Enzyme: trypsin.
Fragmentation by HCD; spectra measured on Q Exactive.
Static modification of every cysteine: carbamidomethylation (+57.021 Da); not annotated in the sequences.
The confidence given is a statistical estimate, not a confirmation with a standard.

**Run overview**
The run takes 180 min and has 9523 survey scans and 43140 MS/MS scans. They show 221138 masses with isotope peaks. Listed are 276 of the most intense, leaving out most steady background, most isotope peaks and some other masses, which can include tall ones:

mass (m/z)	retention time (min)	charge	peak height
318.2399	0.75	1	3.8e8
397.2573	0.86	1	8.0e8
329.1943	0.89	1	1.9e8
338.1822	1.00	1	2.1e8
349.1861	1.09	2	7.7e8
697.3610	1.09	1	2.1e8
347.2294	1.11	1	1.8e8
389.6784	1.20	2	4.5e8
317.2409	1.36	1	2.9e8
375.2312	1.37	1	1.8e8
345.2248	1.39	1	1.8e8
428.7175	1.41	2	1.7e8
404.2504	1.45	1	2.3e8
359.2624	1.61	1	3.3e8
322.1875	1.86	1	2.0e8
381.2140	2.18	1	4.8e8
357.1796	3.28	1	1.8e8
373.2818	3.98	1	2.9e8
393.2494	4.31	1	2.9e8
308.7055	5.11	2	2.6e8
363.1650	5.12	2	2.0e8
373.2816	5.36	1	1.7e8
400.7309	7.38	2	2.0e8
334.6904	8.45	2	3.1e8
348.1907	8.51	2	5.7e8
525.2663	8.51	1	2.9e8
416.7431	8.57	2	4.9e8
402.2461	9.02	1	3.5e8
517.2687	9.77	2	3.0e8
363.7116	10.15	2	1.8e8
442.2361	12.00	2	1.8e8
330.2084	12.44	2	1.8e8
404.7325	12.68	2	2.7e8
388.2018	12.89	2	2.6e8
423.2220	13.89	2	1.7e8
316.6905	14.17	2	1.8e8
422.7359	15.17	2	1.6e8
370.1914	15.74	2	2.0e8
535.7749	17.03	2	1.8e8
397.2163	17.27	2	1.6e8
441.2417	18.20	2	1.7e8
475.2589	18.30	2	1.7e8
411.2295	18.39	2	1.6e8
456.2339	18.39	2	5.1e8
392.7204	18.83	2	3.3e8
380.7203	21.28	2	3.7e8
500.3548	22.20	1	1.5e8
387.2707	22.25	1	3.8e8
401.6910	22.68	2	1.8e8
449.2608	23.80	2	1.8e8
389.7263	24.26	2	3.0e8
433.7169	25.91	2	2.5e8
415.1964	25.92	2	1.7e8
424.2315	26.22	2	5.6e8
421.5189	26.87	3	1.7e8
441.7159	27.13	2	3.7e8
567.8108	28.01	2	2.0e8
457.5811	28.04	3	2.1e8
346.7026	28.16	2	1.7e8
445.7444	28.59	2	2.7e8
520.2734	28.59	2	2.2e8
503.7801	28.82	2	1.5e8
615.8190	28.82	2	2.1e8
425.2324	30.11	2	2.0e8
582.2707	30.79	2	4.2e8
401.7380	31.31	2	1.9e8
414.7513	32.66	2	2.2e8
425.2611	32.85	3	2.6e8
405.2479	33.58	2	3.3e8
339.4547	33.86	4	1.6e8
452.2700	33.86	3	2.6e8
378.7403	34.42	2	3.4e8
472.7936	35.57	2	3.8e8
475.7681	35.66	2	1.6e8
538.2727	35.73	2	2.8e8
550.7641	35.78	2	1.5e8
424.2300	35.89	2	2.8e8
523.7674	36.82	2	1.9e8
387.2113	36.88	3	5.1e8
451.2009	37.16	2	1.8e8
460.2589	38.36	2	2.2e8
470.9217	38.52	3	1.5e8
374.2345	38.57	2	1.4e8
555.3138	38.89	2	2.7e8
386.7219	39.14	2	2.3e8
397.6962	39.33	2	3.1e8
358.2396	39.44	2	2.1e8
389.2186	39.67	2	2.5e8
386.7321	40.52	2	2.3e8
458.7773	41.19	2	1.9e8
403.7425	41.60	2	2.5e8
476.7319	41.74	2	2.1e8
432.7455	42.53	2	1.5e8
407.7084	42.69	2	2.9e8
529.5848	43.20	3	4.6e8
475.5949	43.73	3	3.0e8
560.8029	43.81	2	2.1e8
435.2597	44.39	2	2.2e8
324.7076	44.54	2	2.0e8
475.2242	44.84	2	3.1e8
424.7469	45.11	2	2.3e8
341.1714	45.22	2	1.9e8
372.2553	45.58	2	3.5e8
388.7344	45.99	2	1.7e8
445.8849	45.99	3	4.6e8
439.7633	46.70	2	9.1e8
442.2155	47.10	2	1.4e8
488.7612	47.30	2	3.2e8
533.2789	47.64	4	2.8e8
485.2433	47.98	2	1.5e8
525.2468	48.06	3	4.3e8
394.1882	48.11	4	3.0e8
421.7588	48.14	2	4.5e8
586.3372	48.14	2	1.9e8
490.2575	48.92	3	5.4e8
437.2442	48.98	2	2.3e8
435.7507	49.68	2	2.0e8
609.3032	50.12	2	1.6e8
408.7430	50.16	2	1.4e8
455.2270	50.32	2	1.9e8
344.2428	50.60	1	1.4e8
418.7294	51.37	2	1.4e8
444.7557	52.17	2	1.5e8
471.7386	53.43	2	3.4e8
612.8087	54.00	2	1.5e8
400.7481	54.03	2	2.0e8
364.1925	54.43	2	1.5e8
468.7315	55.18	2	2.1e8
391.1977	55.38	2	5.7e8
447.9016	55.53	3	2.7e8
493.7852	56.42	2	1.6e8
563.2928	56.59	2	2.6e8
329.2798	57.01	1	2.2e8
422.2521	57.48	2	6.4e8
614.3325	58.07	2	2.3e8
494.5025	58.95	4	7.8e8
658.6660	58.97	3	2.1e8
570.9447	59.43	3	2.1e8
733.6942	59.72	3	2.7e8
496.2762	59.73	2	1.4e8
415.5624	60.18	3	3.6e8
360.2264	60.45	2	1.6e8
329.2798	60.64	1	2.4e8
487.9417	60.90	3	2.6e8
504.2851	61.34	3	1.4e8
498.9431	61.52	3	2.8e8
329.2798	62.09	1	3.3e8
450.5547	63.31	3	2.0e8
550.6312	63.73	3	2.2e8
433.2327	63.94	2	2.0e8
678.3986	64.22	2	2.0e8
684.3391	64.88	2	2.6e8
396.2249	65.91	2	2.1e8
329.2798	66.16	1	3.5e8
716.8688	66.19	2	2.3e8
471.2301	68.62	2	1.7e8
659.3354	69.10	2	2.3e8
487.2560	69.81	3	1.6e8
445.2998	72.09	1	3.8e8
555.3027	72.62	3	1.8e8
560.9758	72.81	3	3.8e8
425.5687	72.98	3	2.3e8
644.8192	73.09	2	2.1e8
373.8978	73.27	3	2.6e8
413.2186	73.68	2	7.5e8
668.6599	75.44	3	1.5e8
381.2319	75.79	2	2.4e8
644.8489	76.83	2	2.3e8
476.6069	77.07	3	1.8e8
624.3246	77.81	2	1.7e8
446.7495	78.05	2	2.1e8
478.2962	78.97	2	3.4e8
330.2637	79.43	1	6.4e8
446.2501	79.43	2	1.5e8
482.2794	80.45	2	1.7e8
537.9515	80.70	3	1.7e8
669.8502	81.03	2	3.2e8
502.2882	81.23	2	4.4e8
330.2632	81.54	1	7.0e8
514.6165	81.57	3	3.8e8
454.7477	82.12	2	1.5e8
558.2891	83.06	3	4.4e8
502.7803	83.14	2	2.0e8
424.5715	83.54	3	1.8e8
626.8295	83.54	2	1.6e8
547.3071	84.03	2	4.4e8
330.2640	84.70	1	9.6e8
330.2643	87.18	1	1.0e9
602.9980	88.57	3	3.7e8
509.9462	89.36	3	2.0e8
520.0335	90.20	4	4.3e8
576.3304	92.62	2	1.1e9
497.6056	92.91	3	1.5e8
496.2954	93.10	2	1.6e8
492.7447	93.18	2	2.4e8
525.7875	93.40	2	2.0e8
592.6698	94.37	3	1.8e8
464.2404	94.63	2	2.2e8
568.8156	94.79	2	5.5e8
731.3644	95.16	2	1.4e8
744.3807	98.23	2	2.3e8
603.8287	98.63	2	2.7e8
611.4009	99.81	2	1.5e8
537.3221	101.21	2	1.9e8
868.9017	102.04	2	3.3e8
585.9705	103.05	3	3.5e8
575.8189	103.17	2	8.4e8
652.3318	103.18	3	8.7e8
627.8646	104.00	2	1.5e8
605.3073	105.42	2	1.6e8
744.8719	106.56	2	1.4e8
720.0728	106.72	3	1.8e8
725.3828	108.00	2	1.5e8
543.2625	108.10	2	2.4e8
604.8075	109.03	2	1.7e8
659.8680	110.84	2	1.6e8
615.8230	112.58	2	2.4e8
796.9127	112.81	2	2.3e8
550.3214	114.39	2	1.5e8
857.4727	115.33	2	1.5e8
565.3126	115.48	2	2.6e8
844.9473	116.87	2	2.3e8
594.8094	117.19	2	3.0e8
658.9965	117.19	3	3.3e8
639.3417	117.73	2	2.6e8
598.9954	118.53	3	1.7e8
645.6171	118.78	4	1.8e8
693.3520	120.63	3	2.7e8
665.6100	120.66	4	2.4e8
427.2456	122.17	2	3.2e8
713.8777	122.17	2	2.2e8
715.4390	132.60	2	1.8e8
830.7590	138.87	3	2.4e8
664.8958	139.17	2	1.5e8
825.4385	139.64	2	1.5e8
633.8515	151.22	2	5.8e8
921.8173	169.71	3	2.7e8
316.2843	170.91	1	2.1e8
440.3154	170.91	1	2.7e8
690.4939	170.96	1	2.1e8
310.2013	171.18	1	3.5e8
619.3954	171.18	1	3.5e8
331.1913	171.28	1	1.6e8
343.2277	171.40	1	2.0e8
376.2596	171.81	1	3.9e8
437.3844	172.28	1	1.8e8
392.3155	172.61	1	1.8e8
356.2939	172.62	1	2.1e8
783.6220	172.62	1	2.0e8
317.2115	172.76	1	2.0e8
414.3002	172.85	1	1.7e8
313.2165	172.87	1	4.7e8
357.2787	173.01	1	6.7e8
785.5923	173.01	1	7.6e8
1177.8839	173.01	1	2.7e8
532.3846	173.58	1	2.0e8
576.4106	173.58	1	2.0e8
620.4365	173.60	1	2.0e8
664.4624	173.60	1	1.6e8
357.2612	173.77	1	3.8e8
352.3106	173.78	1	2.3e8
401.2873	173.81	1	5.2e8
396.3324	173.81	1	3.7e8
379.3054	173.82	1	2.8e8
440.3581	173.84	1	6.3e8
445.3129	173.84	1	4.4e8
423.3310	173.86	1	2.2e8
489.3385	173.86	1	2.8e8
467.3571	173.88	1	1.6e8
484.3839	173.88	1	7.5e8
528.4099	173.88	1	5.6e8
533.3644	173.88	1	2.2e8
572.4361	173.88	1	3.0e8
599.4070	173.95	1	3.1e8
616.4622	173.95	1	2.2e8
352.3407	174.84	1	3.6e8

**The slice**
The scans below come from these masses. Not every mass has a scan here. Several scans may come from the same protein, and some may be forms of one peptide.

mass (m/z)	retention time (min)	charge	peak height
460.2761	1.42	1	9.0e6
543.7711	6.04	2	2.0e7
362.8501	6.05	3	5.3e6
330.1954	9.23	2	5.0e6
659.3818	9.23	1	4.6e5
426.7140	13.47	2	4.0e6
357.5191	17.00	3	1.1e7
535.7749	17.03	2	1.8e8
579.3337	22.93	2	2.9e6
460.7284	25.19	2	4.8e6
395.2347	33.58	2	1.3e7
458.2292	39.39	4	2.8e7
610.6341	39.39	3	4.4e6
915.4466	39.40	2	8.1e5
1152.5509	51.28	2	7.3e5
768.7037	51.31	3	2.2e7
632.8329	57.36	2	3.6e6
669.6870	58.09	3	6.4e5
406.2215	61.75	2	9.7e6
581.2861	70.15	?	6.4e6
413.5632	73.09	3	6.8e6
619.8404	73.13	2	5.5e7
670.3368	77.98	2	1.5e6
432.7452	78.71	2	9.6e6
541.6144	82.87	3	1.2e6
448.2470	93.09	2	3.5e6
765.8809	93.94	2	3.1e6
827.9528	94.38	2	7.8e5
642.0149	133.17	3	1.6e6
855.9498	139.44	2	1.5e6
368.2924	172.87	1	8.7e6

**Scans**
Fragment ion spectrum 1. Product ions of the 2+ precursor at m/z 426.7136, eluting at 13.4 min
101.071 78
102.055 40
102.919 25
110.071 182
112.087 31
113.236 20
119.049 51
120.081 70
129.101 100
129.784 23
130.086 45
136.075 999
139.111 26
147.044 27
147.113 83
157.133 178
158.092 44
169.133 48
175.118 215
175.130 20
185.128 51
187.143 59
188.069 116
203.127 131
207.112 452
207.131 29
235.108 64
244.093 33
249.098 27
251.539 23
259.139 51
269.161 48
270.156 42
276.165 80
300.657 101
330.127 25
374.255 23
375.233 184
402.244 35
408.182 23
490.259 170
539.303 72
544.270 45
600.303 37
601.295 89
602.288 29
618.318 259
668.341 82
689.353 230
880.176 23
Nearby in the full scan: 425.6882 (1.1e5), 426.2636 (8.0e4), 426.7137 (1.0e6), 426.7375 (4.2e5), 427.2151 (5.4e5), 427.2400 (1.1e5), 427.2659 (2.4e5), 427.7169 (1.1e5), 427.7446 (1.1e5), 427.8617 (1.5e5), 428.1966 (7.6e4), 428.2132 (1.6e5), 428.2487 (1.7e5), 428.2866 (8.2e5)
Peptide call: YAQDVTR, 95%
What each peak is:
- imm. Q, 101.071
- imm. R-NH3, 112.087
- imm. Y, 136.075
- y1-NH3+, 158.092
- y1+, 175.118
- a2+, 207.112
- b2+, 235.108
- internal-QD, 244.093
- y2-NH3+, 259.139
- y2+, 276.165
- y5-H2O++, 300.657
- y3+, 375.233
- y4+, 490.259
- y5-H2O+, 600.303
- y5-NH3+, 601.295
- y5+, 618.318
- y6+, 689.353

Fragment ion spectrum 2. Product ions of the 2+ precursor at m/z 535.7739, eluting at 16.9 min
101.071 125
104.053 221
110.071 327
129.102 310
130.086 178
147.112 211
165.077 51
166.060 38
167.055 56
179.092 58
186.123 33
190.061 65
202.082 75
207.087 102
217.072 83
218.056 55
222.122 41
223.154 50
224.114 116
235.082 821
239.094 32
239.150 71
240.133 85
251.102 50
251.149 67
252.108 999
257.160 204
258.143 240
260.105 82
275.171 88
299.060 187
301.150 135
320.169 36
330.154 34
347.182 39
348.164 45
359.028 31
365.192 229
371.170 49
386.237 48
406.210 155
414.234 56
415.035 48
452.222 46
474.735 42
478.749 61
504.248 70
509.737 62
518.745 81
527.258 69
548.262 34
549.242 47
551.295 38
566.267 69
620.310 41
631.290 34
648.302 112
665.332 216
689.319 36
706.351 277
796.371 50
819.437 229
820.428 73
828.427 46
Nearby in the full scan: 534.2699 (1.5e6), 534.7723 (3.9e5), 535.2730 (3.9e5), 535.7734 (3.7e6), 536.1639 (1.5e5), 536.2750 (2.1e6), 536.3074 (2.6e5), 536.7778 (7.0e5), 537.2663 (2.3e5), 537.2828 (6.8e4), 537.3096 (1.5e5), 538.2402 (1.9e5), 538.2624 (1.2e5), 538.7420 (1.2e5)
Peptide call: NHISNVMQK, 99%
What each peak is:
- imm. Q, 101.071
- imm. M, 104.053
- imm. H, 110.071
- y1-H2O+, 129.102
- y1-NH3+, 130.086
- y1+, 147.112
- internal-SN, 202.082
- internal-HI-CO, 223.154
- a2+, 224.114
- b2-NH3+, 235.082
- internal-HI, 251.149
- b2+, 252.108
- y2-H2O+, 257.160
- y2-NH3+, 258.143
- internal-MQ, 260.105
- y2+, 275.171
- internal-SNV, 301.150
- b3-H2O+, 347.182
- b3-NH3+, 348.164
- b3+, 365.192
- y3+, 406.210
- internal-ISNV, 414.234
- b4+, 452.222
- y8++, 478.749
- parent-NH3++, 527.258
- b5-H2O+, 548.262
- b5-NH3+, 549.242
- b5+, 566.267
- b6-NH3+, 648.302
- b6+, 665.332
- y6-NH3+, 689.319
- y6+, 706.351
- b7+, 796.371
- y7+, 819.437

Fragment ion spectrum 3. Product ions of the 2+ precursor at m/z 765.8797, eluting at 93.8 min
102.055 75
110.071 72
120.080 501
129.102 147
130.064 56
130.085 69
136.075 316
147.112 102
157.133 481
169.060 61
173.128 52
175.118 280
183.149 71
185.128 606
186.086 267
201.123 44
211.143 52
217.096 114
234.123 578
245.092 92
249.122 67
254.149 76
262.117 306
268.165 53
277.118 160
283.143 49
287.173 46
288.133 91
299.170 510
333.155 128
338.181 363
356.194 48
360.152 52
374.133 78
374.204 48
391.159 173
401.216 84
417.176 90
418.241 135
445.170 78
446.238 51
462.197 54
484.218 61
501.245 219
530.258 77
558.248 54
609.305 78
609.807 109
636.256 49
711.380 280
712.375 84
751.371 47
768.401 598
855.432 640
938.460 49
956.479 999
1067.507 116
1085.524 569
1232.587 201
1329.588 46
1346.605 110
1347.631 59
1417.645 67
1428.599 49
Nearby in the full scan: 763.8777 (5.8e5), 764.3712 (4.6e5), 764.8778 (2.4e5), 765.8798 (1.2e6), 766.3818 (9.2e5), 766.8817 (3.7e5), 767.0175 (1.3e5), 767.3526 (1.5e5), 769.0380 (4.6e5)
Peptide call: IANFETSGPLYYR, 99%
What each peak is:
- imm. E, 102.055
- imm. F, 120.080
- imm. Y, 136.075
- a2+, 157.133
- y1+, 175.118
- internal-PL-CO, 183.149
- b2+, 185.128
- internal-AN, 186.086
- internal-PL, 211.143
- internal-NF-CO, 234.123
- internal-FE-CO, 249.122
- internal-NF, 262.117
- internal-GPL, 268.165
- internal-FE, 277.118
- b3+, 299.170
- internal-ANF, 333.155
- y2+, 338.181
- internal-PLY, 374.204
- internal-NFE, 391.159
- a4+, 418.241
- b4+, 446.238
- internal-ANFE, 462.197
- y3-NH3+, 484.218
- y3+, 501.245
- b5-NH3+, 558.248
- y5+, 711.380
- y6-NH3+, 751.371
- y6+, 768.401
- y7+, 855.432
- y8+, 956.479
- y9-H2O+, 1067.507
- y9+, 1085.524
- y10+, 1232.587

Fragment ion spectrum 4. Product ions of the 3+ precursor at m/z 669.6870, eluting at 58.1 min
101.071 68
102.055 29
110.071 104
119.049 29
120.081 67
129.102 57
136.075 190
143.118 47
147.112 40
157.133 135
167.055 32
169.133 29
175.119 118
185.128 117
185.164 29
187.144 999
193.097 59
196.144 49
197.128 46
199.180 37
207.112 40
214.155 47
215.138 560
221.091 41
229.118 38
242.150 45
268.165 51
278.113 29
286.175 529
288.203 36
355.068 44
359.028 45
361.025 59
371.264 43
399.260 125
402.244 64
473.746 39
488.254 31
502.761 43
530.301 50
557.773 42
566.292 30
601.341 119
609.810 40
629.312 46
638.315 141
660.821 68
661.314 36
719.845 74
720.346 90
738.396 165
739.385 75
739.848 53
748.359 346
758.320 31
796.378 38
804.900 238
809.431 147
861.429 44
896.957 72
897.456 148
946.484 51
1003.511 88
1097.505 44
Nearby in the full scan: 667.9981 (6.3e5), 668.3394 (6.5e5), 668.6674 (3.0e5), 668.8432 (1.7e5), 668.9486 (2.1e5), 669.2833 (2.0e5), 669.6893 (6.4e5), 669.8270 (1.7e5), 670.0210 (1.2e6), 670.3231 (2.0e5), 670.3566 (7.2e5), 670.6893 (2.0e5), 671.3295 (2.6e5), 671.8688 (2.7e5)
Peptide call: TIAIIGYGSQGHAHAQNLR, 99%
What each peak is:
- imm. Q, 101.071
- imm. H, 110.071
- imm. Y, 136.075
- internal-IA-CO, 157.133
- y1+, 175.119
- internal-IA, 185.128
- a2+, 187.144
- internal-GY-CO, 193.097
- b2-H2O+, 197.128
- b2+, 215.138
- internal-GY, 221.091
- b3-H2O+, 268.165
- internal-GYG, 278.113
- b3+, 286.175
- y2+, 288.203
- a4+, 371.264
- b4+, 399.260
- y3+, 402.244
- y8++, 473.746
- y4+, 530.301
- y10-NH3++, 557.773
- y10++, 566.292
- y5+, 601.341
- y11++, 609.810
- y12-H2O++, 629.312
- y12++, 638.315
- y13++, 719.845
- y13++ isotope, 720.346
- y6+, 738.396
- b15++, 739.385
- y14-NH3++, 739.848
- y14++, 748.359
- y15-NH3++, 796.378
- y15++, 804.900
- y7+, 809.431
- y16++, 861.429
- y17++, 896.957
- y17++ isotope, 897.456
- y8+, 946.484
- y9+, 1003.511

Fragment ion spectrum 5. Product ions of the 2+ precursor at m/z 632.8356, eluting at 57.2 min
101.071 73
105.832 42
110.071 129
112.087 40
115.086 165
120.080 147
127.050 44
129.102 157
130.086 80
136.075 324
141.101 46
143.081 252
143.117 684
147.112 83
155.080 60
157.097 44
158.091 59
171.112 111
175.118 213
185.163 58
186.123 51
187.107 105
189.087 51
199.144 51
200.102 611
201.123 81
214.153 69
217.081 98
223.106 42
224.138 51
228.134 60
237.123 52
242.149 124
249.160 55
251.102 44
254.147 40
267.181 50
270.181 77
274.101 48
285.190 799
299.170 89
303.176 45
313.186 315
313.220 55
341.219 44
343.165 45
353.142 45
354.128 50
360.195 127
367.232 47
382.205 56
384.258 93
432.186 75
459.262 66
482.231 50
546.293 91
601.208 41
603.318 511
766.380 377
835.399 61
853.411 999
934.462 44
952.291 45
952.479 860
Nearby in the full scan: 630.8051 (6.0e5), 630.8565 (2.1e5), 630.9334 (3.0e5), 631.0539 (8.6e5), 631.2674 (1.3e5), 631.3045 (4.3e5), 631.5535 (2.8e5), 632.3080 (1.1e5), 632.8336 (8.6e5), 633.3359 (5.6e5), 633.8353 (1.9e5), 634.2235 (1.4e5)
Peptide call: AAGIVSYGSVGGAR, 99%
What each peak is:
- imm. R-NH3, 112.087
- a2+, 115.086
- internal-VG-CO, 129.102
- imm. Y, 136.075
- b2+, 143.081
- internal-GI-CO, 143.117
- internal-VG, 157.097
- y1-NH3+, 158.091
- internal-GI, 171.112
- y1+, 175.118
- internal-VS, 187.107
- b3+, 200.102
- internal-SY-CO, 223.106
- internal-AGI, 242.149
- internal-SY, 251.102
- internal-GIV, 270.181
- a4+, 285.190
- y3+, 303.176
- b4+, 313.186
- internal-AGIV, 341.219
- y4+, 360.195
- y5+, 459.262
- y6+, 546.293
- y7+, 603.318
- y8+, 766.380
- y9-H2O+, 835.399
- y9+, 853.411
- y10-H2O+, 934.462
- y10+, 952.479

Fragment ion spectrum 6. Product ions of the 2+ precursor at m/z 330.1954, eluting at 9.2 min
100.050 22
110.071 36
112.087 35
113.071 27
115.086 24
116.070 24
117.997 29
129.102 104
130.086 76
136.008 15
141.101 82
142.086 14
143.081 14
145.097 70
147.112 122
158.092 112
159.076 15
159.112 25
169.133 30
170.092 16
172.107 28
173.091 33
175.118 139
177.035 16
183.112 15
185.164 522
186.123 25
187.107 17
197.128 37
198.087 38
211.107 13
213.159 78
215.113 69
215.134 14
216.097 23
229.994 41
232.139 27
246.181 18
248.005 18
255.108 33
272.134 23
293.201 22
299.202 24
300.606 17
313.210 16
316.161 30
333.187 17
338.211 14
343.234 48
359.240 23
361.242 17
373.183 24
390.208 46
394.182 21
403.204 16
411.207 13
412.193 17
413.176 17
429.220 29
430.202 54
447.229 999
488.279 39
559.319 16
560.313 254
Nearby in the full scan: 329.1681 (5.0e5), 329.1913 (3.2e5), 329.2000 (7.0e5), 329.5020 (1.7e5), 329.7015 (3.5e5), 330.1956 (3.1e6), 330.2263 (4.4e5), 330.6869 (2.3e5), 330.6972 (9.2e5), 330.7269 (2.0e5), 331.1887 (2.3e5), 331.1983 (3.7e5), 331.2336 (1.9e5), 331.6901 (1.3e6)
Peptide call: VLGGTGR, 99%
What each peak is:
- imm. R-NH3, 112.087
- y1-NH3+, 158.092
- internal-GT, 159.076
- y1+, 175.118
- a2+, 185.164
- internal-GGT-H2O, 198.087
- b2+, 213.159
- y2-NH3+, 215.113
- internal-GGT, 216.097
- y2+, 232.139
- y3-NH3+, 316.161
- y3+, 333.187
- y4-NH3+, 373.183
- y4+, 390.208
- y5-H2O+, 429.220
- y5-NH3+, 430.202
- y5+, 447.229
- y6+, 560.313

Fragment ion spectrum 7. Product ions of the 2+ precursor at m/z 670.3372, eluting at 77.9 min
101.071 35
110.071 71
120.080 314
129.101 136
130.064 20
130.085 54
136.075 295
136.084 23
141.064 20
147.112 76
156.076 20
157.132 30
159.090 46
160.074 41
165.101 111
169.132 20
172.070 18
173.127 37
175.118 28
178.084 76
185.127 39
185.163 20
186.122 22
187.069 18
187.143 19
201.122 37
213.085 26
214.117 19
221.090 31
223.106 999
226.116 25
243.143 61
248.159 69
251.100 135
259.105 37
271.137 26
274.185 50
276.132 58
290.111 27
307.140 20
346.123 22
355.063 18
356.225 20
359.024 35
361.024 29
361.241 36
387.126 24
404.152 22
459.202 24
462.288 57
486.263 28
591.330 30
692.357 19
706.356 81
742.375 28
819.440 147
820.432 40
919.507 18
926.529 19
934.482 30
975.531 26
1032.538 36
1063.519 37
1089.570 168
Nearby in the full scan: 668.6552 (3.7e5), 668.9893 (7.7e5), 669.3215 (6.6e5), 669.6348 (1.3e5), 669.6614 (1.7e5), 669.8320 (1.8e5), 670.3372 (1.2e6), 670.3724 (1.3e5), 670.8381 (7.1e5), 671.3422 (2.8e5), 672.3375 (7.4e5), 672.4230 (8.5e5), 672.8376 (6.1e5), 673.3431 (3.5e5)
Peptide call: SYGGGVLDETLTK, 99%
What each peak is:
- y1-H2O+, 129.101
- y1-NH3+, 130.085
- imm. Y, 136.075
- y1+, 147.112
- internal-GGG, 172.070
- internal-GGV, 214.117
- internal-YG, 221.090
- a2+, 223.106
- y2+, 248.159
- b2+, 251.100
- internal-GGGV, 271.137
- b3-H2O+, 290.111
- internal-DET, 346.123
- y3+, 361.241
- b5-H2O+, 404.152
- internal-LDET, 459.202
- y4+, 462.288
- y5+, 591.330
- y6+, 706.356
- y7+, 819.440
- y9+, 975.531
- y10+, 1032.538
- y11+, 1089.570

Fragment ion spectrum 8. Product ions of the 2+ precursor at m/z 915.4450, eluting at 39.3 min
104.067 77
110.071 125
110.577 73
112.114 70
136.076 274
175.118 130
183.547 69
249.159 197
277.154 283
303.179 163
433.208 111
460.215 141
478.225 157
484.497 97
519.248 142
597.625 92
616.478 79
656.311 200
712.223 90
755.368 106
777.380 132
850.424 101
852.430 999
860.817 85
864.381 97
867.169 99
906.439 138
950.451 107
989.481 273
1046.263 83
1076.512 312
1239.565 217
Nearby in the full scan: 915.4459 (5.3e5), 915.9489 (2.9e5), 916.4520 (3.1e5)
Peptide call: LYNSLYSHPVHSEQR, 99%
What each peak is:
- imm. H, 110.071
- imm. Y, 136.076
- y1+, 175.118
- a2+, 249.159
- b2+, 277.154
- y2+, 303.179
- b4-H2O+, 460.215
- b4+, 478.225
- y4+, 519.248
- y5+, 656.311
- y6+, 755.368
- y13++, 777.380
- y7+, 852.430
- parent-H2O++, 906.439
- y8+, 989.481
- y9+, 1076.512
- y10+, 1239.565

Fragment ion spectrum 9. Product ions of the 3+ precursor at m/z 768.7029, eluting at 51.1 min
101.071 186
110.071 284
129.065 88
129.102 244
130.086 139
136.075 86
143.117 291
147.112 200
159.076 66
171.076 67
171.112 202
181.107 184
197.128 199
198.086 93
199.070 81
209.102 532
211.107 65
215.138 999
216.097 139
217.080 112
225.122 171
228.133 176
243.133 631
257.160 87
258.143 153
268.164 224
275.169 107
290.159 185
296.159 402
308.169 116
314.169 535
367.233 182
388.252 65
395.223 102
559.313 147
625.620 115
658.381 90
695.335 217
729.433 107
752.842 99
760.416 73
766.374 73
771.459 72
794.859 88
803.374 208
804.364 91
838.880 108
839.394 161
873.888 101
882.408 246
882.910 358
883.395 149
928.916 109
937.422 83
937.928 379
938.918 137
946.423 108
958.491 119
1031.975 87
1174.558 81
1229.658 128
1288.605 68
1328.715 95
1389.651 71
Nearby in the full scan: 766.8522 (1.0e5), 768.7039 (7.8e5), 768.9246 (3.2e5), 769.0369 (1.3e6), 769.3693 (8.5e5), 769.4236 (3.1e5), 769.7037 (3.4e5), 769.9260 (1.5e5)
Peptide call: ELAVQSATDTNTDNDRANLQK, 99%
What each peak is:
- imm. Q, 101.071
- y1-H2O+, 129.102
- y1-NH3+, 130.086
- internal-AV-CO, 143.117
- y1+, 147.112
- internal-SA, 159.076
- internal-AV, 171.112
- internal-QS-H2O, 198.086
- internal-TD-H2O, 199.070
- a2+, 215.138
- internal-QS, 216.097
- internal-TD, 217.080
- b2-H2O+, 225.122
- internal-VQ, 228.133
- b2+, 243.133
- y2-H2O+, 257.160
- y2-NH3+, 258.143
- y2+, 275.169
- b3-H2O+, 296.159
- b3+, 314.169
- y3+, 388.252
- b4-H2O+, 395.223
- y12++, 695.335
- y6+, 729.433
- y13++, 752.842
- y14-NH3++, 794.859
- y14++, 803.374
- y15++, 838.880
- y16-NH3++, 873.888
- y16++, 882.408
- y16++ isotope, 882.910
- y17-H2O++, 937.422
- y17-NH3++, 937.928
- y17++, 946.423
- y8+, 958.491
- y10+, 1174.558
- y11+, 1288.605
- y12+, 1389.651

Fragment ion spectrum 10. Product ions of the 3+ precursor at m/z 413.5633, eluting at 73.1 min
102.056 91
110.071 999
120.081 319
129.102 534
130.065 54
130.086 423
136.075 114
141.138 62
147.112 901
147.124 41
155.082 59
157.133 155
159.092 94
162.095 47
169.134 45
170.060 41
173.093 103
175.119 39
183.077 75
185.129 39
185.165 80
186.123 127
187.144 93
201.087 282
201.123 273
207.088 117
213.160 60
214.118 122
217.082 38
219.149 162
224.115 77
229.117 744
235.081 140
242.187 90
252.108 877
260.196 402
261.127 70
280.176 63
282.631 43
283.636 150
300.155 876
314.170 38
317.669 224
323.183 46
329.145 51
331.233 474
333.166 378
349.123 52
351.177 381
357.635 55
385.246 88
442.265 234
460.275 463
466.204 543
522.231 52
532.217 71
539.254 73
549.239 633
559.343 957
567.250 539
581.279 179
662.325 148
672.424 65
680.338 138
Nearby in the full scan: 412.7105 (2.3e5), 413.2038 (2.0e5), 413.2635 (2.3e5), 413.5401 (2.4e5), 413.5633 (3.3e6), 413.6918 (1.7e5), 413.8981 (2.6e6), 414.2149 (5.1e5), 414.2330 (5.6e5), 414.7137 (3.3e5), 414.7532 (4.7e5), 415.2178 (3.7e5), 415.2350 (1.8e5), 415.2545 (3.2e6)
Peptide call: HNVN[Deamidated]TIVEALK, 99%
What each peak is:
- imm. E, 102.056
- imm. H, 110.071
- y1-H2O+, 129.102
- y1-NH3+, 130.086
- y1+, 147.112
- internal-AL-CO, 157.133
- internal-EA-CO, 173.093
- internal-EA-H2O, 183.077
- internal-AL, 185.129
- internal-IV-CO, 185.165
- internal-NV-CO, 186.123
- internal-EA, 201.087
- internal-VE-CO, 201.123
- internal-IV, 213.160
- internal-NV, 214.118
- internal-N[Deamidated]T, 217.082
- a2+, 224.115
- internal-VE, 229.117
- b2-NH3+, 235.081
- y2-H2O+, 242.187
- b2+, 252.108
- y2+, 260.196
- y5++, 280.176
- internal-VEA, 300.155
- internal-EAL, 314.170
- a3+, 323.183
- internal-NVN[Deamidated], 329.145
- y3+, 331.233
- b3-H2O+, 333.166
- b3+, 351.177
- y4-H2O+, 442.265
- y4+, 460.275
- b4+, 466.204
- a5+, 539.254
- b5-H2O+, 549.239
- y5+, 559.343
- b5+, 567.250
- b6-H2O+, 662.325
- y6+, 672.424
- b6+, 680.338

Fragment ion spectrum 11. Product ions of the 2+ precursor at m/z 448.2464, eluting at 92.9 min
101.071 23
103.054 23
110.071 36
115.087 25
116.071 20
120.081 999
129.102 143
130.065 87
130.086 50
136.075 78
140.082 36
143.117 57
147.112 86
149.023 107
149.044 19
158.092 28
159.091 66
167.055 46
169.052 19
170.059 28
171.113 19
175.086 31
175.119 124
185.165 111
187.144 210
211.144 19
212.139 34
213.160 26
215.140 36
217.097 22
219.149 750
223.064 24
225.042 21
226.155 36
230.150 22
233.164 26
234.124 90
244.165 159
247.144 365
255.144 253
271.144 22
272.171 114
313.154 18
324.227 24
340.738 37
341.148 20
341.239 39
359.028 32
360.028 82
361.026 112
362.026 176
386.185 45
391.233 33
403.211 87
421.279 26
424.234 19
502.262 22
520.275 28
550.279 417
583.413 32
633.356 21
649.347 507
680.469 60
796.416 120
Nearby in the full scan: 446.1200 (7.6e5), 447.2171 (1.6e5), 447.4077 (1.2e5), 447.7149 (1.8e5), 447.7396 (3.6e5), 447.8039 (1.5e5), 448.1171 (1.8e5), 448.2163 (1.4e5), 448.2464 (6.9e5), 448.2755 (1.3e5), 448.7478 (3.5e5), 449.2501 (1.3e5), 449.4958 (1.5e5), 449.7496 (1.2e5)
Peptide call: VFVFMPR, 99%
What each peak is:
- imm. F, 120.081
- y1-NH3+, 158.092
- y1+, 175.119
- a2+, 219.149
- b2+, 247.144
- y2-NH3+, 255.144
- y2+, 272.171
- y3-NH3+, 386.185
- y3+, 403.211
- y4+, 550.279
- y5+, 649.347
- y6+, 796.416

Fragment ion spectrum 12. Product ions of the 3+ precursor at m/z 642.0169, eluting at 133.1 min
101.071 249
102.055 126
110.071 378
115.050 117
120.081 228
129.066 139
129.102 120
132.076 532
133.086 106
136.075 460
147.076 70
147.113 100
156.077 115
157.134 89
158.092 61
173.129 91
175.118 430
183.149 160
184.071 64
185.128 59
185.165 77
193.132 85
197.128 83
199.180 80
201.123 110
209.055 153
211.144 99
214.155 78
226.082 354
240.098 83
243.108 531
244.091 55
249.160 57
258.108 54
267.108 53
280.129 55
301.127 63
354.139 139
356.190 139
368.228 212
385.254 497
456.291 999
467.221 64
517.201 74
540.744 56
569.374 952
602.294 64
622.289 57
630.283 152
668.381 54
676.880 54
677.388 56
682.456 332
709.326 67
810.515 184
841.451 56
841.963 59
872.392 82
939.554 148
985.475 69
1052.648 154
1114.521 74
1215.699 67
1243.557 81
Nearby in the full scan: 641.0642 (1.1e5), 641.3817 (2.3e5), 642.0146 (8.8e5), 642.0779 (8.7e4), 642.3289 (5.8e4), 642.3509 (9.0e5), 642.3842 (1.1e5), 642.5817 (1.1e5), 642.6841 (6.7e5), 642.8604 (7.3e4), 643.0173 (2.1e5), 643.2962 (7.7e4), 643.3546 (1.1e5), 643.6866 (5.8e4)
Peptide call: NQLSEHYLEQLIAPLR, 99%
What each peak is:
- imm. Q, 101.071
- imm. E, 102.055
- imm. H, 110.071
- imm. Y, 136.075
- internal-IA-CO, 157.134
- y1-NH3+, 158.092
- internal-LS-CO, 173.129
- y1+, 175.118
- internal-PL-CO, 183.149
- internal-IA, 185.128
- y3++, 193.132
- internal-LS, 201.123
- internal-PL, 211.144
- b2-NH3+, 226.082
- internal-EQ-H2O, 240.098
- b2+, 243.108
- internal-EQ, 258.108
- internal-EH, 267.108
- internal-HY, 301.127
- internal-SEH, 354.139
- b3+, 356.190
- y3-NH3+, 368.228
- y3+, 385.254
- y4+, 456.291
- internal-LSEH, 467.221
- internal-SEHY, 517.201
- y5+, 569.374
- y11-NH3++, 668.381
- y11++, 676.880
- y11++ isotope, 677.388
- y6+, 682.456
- b6+, 709.326
- y7+, 810.515
- y14++, 841.451
- b7+, 872.392
- y8+, 939.554
- b8+, 985.475
- y9+, 1052.648
- b9+, 1114.521
- y10+, 1215.699

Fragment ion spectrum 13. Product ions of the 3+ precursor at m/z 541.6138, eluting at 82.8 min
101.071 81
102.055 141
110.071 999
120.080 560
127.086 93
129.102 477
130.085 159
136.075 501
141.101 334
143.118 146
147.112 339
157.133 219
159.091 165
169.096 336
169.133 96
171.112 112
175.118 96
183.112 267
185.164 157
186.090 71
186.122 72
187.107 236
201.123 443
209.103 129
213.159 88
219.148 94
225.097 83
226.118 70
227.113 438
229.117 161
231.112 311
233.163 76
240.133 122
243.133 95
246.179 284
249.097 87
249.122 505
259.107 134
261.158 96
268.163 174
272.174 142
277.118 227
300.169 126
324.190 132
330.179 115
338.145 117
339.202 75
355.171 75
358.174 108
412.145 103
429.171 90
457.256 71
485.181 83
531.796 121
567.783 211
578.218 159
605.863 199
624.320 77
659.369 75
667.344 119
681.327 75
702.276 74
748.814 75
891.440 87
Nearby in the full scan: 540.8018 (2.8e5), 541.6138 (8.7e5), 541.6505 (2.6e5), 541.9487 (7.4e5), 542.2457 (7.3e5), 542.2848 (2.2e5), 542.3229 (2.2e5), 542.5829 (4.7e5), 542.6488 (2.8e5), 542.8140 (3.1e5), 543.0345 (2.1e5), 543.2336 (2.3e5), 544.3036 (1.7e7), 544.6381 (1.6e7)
Peptide call: EFVLGSVSHNVVQHA, 99%
What each peak is:
- imm. Q, 101.071
- a1+, 102.055
- imm. H, 110.071
- imm. F, 120.080
- y2-H2O+, 209.103
- y2+, 227.113
- a2+, 249.122
- b2-H2O+, 259.107
- b2+, 277.118
- y3-NH3+, 338.145
- y3+, 355.171
- b3-H2O+, 358.174
- y11++, 567.783
- y12++, 624.320
- y6+, 667.344
- y8+, 891.440

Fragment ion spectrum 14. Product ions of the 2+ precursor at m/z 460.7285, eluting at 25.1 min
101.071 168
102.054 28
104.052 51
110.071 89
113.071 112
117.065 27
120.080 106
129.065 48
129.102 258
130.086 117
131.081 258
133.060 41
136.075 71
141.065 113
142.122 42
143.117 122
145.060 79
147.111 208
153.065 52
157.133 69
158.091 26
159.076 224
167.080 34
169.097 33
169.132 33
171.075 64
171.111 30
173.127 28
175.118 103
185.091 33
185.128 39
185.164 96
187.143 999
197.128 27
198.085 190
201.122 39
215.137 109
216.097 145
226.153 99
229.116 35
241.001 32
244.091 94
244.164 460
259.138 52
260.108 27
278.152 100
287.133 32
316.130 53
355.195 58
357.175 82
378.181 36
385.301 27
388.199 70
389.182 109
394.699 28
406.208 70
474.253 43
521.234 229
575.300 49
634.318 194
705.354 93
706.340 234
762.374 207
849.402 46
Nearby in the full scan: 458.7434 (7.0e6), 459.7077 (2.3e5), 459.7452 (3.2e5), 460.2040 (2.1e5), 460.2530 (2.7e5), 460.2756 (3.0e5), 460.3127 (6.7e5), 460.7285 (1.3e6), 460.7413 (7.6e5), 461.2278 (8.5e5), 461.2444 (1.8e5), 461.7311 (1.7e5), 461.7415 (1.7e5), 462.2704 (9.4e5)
Peptide call: ASGALDQMK, 99%
What each peak is:
- imm. Q, 101.071
- imm. M, 104.052
- y1-H2O+, 129.102
- y1-NH3+, 130.086
- a2+, 131.081
- b2-H2O+, 141.065
- y1+, 147.111
- b2+, 159.076
- b3-H2O+, 198.085
- b3+, 216.097
- a4+, 259.138
- y2+, 278.152
- b4+, 287.133
- internal-LDQ, 357.175
- y3-H2O+, 388.199
- y3-NH3+, 389.182
- y3+, 406.208
- y4+, 521.234
- y5+, 634.318
- y6+, 705.354
- y7+, 762.374
- y8+, 849.402

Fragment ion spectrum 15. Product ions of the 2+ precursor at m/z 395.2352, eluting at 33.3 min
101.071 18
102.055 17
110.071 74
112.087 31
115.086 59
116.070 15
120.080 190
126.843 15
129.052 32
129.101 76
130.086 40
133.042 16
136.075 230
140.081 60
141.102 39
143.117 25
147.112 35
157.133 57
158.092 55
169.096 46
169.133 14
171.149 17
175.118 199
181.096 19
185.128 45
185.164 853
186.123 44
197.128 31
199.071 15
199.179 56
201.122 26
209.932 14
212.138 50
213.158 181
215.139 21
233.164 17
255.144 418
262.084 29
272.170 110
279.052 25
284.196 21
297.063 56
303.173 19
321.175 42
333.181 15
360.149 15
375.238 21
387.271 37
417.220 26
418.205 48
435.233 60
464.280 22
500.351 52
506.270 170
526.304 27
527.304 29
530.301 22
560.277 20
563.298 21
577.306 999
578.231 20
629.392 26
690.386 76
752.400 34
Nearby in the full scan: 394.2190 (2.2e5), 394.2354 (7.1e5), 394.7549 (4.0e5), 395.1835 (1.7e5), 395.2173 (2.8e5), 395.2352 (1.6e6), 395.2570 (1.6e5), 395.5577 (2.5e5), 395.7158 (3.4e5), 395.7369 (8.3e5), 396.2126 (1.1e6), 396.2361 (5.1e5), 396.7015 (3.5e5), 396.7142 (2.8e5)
Peptide call: VIAAYPR, 99%
What each peak is:
- imm. R-NH3, 112.087
- imm. Y, 136.075
- internal-IA-CO, 157.133
- y1-NH3+, 158.092
- y1+, 175.118
- internal-IA, 185.128
- a2+, 185.164
- b2+, 213.158
- y2-NH3+, 255.144
- y2+, 272.170
- b3+, 284.196
- y3-H2O+, 417.220
- y3-NH3+, 418.205
- y3+, 435.233
- y4+, 506.270
- y5-NH3+, 560.277
- y5+, 577.306
- y6+, 690.386

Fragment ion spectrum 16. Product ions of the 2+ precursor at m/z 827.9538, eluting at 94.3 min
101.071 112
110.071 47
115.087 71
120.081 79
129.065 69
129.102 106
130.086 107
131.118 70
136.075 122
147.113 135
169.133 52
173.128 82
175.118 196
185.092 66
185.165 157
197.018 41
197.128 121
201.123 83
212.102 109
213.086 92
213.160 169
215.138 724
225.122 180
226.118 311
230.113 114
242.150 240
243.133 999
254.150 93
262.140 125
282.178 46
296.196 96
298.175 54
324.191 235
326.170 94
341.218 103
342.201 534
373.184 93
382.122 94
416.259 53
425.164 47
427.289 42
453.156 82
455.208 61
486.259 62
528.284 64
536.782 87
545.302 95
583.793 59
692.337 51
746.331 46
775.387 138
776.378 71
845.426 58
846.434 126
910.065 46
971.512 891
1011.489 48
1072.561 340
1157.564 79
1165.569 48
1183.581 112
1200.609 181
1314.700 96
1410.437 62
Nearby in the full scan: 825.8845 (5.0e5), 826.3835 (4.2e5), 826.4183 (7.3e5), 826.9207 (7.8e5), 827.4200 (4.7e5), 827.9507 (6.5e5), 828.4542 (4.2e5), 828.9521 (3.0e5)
Peptide call: EIVLQTPVTEEQIR, 99%
What each peak is:
- imm. Q, 101.071
- internal-PV-CO, 169.133
- internal-VT-CO, 173.128
- y1+, 175.118
- internal-IV-CO, 185.165
- internal-PV, 197.128
- internal-VT, 201.123
- internal-QT-H2O, 212.102
- internal-IV, 213.160
- a2+, 215.138
- b2-H2O+, 225.122
- internal-QT, 230.113
- internal-LQ, 242.150
- b2+, 243.133
- internal-TPV, 298.175
- b3-H2O+, 324.191
- internal-VLQ, 341.218
- b3+, 342.201
- y3+, 416.259
- y8++, 486.259
- y9++, 536.782
- y4+, 545.302
- y6+, 775.387
- y8+, 971.512
- y9+, 1072.561
- y10-NH3+, 1183.581
- y10+, 1200.609

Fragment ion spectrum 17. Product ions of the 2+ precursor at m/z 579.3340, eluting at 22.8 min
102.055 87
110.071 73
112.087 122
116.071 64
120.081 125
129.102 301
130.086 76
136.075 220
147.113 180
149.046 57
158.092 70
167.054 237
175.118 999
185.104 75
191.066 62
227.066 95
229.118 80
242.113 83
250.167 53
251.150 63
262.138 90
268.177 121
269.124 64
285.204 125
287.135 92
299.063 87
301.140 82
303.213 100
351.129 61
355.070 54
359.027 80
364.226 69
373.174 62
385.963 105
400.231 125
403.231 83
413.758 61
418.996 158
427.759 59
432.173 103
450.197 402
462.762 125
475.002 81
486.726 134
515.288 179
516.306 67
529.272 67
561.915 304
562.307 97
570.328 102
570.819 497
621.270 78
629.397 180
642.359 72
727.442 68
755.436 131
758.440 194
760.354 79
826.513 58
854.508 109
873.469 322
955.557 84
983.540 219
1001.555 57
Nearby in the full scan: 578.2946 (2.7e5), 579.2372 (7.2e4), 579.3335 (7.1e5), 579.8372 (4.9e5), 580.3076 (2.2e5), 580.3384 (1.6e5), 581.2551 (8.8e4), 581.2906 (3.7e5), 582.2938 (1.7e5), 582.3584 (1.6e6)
Peptide call: KRLDELVER, 90%; KRDLELVER, 10%
The peaks leave doubt about the order of one residue pair.
What each peak is for the leading candidate:
- imm. E, 102.055
- imm. R-NH3, 112.087
- y1-NH3+, 158.092
- y1+, 175.118
- b2-NH3+, 268.177
- b2+, 285.204
- y2-NH3+, 287.135
- y3+, 403.231
- b7++, 427.759
- y8++, 515.288
- y4+, 516.306
- parent-H2O++, 570.328
- parent-NH3++, 570.819
- b5+, 642.359
- a6+, 727.442
- b6+, 755.436
- a7+, 826.513
- b7+, 854.508
- y7+, 873.469
- a8+, 955.557
- b8+, 983.540

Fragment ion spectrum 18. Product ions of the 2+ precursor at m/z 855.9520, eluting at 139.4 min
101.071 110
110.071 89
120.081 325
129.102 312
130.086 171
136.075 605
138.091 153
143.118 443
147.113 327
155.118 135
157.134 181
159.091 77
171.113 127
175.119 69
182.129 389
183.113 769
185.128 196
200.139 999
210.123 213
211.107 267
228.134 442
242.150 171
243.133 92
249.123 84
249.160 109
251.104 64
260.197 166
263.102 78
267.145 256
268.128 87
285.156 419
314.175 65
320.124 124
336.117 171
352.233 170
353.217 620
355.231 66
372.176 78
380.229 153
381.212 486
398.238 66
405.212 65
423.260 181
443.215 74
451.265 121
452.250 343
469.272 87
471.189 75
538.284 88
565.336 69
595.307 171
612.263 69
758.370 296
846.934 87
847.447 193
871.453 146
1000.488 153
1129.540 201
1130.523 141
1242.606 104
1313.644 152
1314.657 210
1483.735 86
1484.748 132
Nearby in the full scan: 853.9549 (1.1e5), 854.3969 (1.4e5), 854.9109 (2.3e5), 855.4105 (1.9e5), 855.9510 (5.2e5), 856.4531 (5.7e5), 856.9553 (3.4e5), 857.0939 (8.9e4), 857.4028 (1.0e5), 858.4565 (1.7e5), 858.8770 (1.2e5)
Peptide call: unidentified

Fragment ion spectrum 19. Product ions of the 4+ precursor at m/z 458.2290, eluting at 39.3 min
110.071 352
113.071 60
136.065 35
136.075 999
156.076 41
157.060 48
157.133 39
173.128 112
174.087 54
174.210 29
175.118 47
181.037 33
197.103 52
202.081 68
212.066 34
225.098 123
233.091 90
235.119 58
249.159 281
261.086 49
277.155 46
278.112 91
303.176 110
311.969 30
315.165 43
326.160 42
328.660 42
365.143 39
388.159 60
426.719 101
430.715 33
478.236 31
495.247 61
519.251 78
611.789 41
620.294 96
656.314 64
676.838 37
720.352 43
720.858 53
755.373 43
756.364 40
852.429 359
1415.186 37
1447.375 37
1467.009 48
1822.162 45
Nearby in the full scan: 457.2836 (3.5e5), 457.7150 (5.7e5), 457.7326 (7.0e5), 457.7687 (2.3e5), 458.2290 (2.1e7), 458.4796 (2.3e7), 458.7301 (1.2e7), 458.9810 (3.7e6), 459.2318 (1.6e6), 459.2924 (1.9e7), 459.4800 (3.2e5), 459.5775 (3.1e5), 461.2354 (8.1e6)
Same neutral mass as scan 8, in a different charge state and at about the same time. Recurring here: scan 8's b2+, b4+, y1+, y2+, y4+, y5+, y6+ and y7+.
Peptide call: LYNSLYSHPVHSEQR, 99%
What each peak is:
- imm. H, 110.071
- imm. Y, 136.075
- internal-NS-CO, 174.087
- y1+, 175.118
- internal-SH-CO, 197.103
- internal-NS, 202.081
- internal-SH, 225.098
- internal-HP, 235.119
- a2+, 249.159
- b2+, 277.155
- internal-YN, 278.112
- y2+, 303.176
- internal-NSL, 315.165
- y5++, 328.660
- internal-YNS, 365.143
- internal-YSH, 388.159
- y7++, 426.719
- b4+, 478.236
- y8++, 495.247
- y4+, 519.251
- y10-NH3++, 611.789
- y10++, 620.294
- y5+, 656.314
- y11++, 676.838
- y12++, 720.352
- y12++ isotope, 720.858
- y6+, 755.373
- y7+, 852.429

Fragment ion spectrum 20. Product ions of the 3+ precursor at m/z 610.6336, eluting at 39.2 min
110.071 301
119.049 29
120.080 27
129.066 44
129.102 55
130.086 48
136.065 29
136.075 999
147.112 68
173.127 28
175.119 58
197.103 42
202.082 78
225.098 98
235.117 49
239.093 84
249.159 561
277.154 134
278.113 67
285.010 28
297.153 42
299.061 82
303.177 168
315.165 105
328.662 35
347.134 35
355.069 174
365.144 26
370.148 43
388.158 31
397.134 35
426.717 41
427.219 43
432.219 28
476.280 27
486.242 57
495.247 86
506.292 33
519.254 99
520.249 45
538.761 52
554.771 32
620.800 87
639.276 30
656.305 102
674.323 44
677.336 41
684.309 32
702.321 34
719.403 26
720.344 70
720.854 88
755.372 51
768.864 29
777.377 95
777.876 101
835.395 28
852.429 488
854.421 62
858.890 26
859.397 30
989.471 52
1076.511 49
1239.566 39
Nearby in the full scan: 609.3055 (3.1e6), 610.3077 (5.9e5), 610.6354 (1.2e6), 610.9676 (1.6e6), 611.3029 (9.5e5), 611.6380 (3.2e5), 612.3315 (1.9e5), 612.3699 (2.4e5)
Same neutral mass as scan 8, in a different charge state and at about the same time. Recurring here: scan 8's y2+, y4+, y5+, y6+, y7+, y9+, y10+ and y13++.
Peptide call: LYNSLYSHPVHSEQR, 99%
What each peak is:
- imm. H, 110.071
- imm. Y, 136.075
- y1+, 175.119
- internal-SH-CO, 197.103
- internal-NS, 202.082
- internal-SH, 225.098
- internal-HP, 235.117
- a2+, 249.159
- b2+, 277.154
- internal-YN, 278.113
- internal-NSL-H2O, 297.153
- y2+, 303.177
- internal-NSL, 315.165
- y5++, 328.662
- internal-YNS-H2O, 347.134
- internal-YNS, 365.144
- internal-YSH-H2O, 370.148
- internal-YSH, 388.158
- y7++, 426.717
- y7++ isotope, 427.219
- y3+, 432.219
- y8-H2O++, 486.242
- y8++, 495.247
- y4+, 519.254
- y9++, 538.761
- y5-NH3+, 639.276
- y5+, 656.305
- y12++, 720.344
- y6+, 755.372
- y13-NH3++, 768.864
- y13++, 777.377
- y13++ isotope, 777.876
- y7-NH3+, 835.395
- y7+, 852.429
- y9+, 1076.511
- y10+, 1239.566

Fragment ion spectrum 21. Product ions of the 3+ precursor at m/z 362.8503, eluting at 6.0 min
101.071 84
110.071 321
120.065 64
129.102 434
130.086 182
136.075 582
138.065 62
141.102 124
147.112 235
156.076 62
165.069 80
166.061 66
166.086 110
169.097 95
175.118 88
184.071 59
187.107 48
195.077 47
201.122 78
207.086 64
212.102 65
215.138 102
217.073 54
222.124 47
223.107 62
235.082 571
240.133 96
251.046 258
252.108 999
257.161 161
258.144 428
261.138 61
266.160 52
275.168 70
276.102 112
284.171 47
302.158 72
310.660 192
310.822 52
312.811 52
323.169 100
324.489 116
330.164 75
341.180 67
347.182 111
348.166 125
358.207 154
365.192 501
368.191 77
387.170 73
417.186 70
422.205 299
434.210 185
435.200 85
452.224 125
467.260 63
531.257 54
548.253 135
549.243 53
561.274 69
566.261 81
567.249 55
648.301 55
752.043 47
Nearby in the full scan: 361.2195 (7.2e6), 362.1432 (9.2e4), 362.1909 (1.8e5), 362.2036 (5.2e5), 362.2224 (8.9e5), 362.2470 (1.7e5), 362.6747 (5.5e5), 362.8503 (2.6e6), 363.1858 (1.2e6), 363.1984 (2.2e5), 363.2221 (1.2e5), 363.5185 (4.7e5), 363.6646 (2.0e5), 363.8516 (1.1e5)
Against scan 2, the neutral mass is about 16.00 Da heavier. Recurring here: that scan's b2+, b3+, b4+, b5+, y1+ and y2+. Shifted by that mass: scan 2's y3+ to 422.205.
Peptide call: NHISNVM[Oxidation]QK, 99%
What each peak is:
- imm. Q, 101.071
- imm. H, 110.071
- y1-H2O+, 129.102
- y1-NH3+, 130.086
- y1+, 147.112
- internal-IS, 201.122
- b2-NH3+, 235.082
- b2+, 252.108
- y2-H2O+, 257.161
- y2-NH3+, 258.144
- y4++, 261.138
- y2+, 275.168
- internal-M[Oxidation]Q, 276.102
- b3-H2O+, 347.182
- b3-NH3+, 348.166
- y3-CH4SO+, 358.207
- b3+, 365.192
- y3+, 422.205
- b4-H2O+, 434.210
- b4-NH3+, 435.200
- b4+, 452.224
- b5-H2O+, 548.253
- b5-NH3+, 549.243
- b5+, 566.261
- b6-NH3+, 648.301

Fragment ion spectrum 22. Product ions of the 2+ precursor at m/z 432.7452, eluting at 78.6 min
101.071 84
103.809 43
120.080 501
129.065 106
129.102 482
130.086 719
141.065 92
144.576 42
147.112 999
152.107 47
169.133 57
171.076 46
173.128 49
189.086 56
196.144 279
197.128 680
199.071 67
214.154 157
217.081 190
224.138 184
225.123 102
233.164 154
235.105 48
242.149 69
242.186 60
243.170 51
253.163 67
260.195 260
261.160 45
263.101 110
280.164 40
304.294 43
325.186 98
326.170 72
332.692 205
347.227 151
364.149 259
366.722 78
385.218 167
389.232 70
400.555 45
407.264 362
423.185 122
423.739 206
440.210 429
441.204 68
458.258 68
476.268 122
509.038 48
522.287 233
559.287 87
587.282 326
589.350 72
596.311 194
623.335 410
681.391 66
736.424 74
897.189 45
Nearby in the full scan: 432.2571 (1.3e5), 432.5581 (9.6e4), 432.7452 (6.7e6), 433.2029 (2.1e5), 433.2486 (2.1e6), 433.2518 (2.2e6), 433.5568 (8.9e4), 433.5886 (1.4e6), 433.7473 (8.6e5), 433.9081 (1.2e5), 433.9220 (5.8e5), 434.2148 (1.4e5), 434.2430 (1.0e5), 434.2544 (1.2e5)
Peptide call: QITDFIK, 99%
What each peak is:
- a1+, 101.071
- imm. F, 120.080
- y1-H2O+, 129.102
- y1-NH3+, 130.086
- y1+, 147.112
- internal-TD-CO, 189.086
- internal-TD-H2O, 199.071
- a2+, 214.154
- internal-TD, 217.081
- b2-H2O+, 224.138
- b2-NH3+, 225.123
- internal-FI-CO, 233.164
- internal-DF-CO, 235.105
- b2+, 242.149
- y2-H2O+, 242.186
- y2-NH3+, 243.170
- y2+, 260.195
- internal-FI, 261.160
- internal-DF, 263.101
- b3-H2O+, 325.186
- b3-NH3+, 326.170
- internal-TDF, 364.149
- y3+, 407.264
- parent-H2O++, 423.739
- b4-H2O+, 440.210
- y4+, 522.287
- b5-H2O+, 587.282
- y5+, 623.335
- y6+, 736.424

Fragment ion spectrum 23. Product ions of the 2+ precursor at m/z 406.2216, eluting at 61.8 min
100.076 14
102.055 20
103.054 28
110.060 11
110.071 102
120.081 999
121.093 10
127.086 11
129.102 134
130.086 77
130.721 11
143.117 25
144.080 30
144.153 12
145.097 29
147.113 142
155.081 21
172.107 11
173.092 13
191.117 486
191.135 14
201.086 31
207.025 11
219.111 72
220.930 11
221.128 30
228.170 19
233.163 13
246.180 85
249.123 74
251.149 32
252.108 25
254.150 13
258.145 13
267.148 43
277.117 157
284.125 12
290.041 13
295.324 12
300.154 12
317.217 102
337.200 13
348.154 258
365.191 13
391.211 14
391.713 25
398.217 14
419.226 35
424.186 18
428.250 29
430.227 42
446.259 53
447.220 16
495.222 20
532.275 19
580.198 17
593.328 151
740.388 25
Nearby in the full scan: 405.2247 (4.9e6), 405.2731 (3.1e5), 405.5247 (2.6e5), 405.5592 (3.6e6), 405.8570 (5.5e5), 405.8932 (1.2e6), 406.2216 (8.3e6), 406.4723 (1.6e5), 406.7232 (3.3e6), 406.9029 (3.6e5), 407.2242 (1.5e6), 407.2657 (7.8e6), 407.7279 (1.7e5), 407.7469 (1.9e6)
Peptide call: AFEFGLK, 60%
What each peak is:
- imm. E, 102.055
- imm. F, 120.081
- y1-H2O+, 129.102
- y1-NH3+, 130.086
- y1+, 147.113
- a2+, 191.117
- b2+, 219.111
- internal-FE-CO, 249.123
- internal-FE, 277.117
- y3+, 317.217
- b3+, 348.154
- internal-FEF, 424.186
- internal-EFGL, 447.220
- b4+, 495.222
- y5+, 593.328
- y6+, 740.388

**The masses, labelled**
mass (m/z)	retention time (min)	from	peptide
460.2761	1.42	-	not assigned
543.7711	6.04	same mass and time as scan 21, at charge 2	NHISNVM[Oxidation]QK
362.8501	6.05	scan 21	NHISNVM[Oxidation]QK
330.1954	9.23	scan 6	VLGGTGR
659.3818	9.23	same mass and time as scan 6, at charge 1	VLGGTGR
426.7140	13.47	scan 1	YAQDVTR
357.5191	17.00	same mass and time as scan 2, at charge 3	NHISNVMQK
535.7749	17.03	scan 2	NHISNVMQK
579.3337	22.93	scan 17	KRLDELVER
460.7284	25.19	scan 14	ASGALDQMK
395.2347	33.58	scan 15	VIAAYPR
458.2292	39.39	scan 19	LYNSLYSHPVHSEQR
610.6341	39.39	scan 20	LYNSLYSHPVHSEQR
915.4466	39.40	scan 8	LYNSLYSHPVHSEQR
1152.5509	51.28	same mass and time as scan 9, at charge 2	ELAVQSATDTNTDNDRANLQK
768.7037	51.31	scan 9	ELAVQSATDTNTDNDRANLQK
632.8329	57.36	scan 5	AAGIVSYGSVGGAR
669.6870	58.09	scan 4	TIAIIGYGSQGHAHAQNLR
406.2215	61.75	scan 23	AFEFGLK (uncertain)
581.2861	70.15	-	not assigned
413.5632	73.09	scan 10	HNVN[Deamidated]TIVEALK
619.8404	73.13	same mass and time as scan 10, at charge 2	HNVN[Deamidated]TIVEALK
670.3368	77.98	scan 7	SYGGGVLDETLTK
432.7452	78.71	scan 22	QITDFIK
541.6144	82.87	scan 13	EFVLGSVSHNVVQHA
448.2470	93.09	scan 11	VFVFMPR
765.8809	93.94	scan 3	IANFETSGPLYYR
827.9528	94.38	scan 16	EIVLQTPVTEEQIR
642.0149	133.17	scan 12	NQLSEHYLEQLIAPLR
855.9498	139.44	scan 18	not assigned
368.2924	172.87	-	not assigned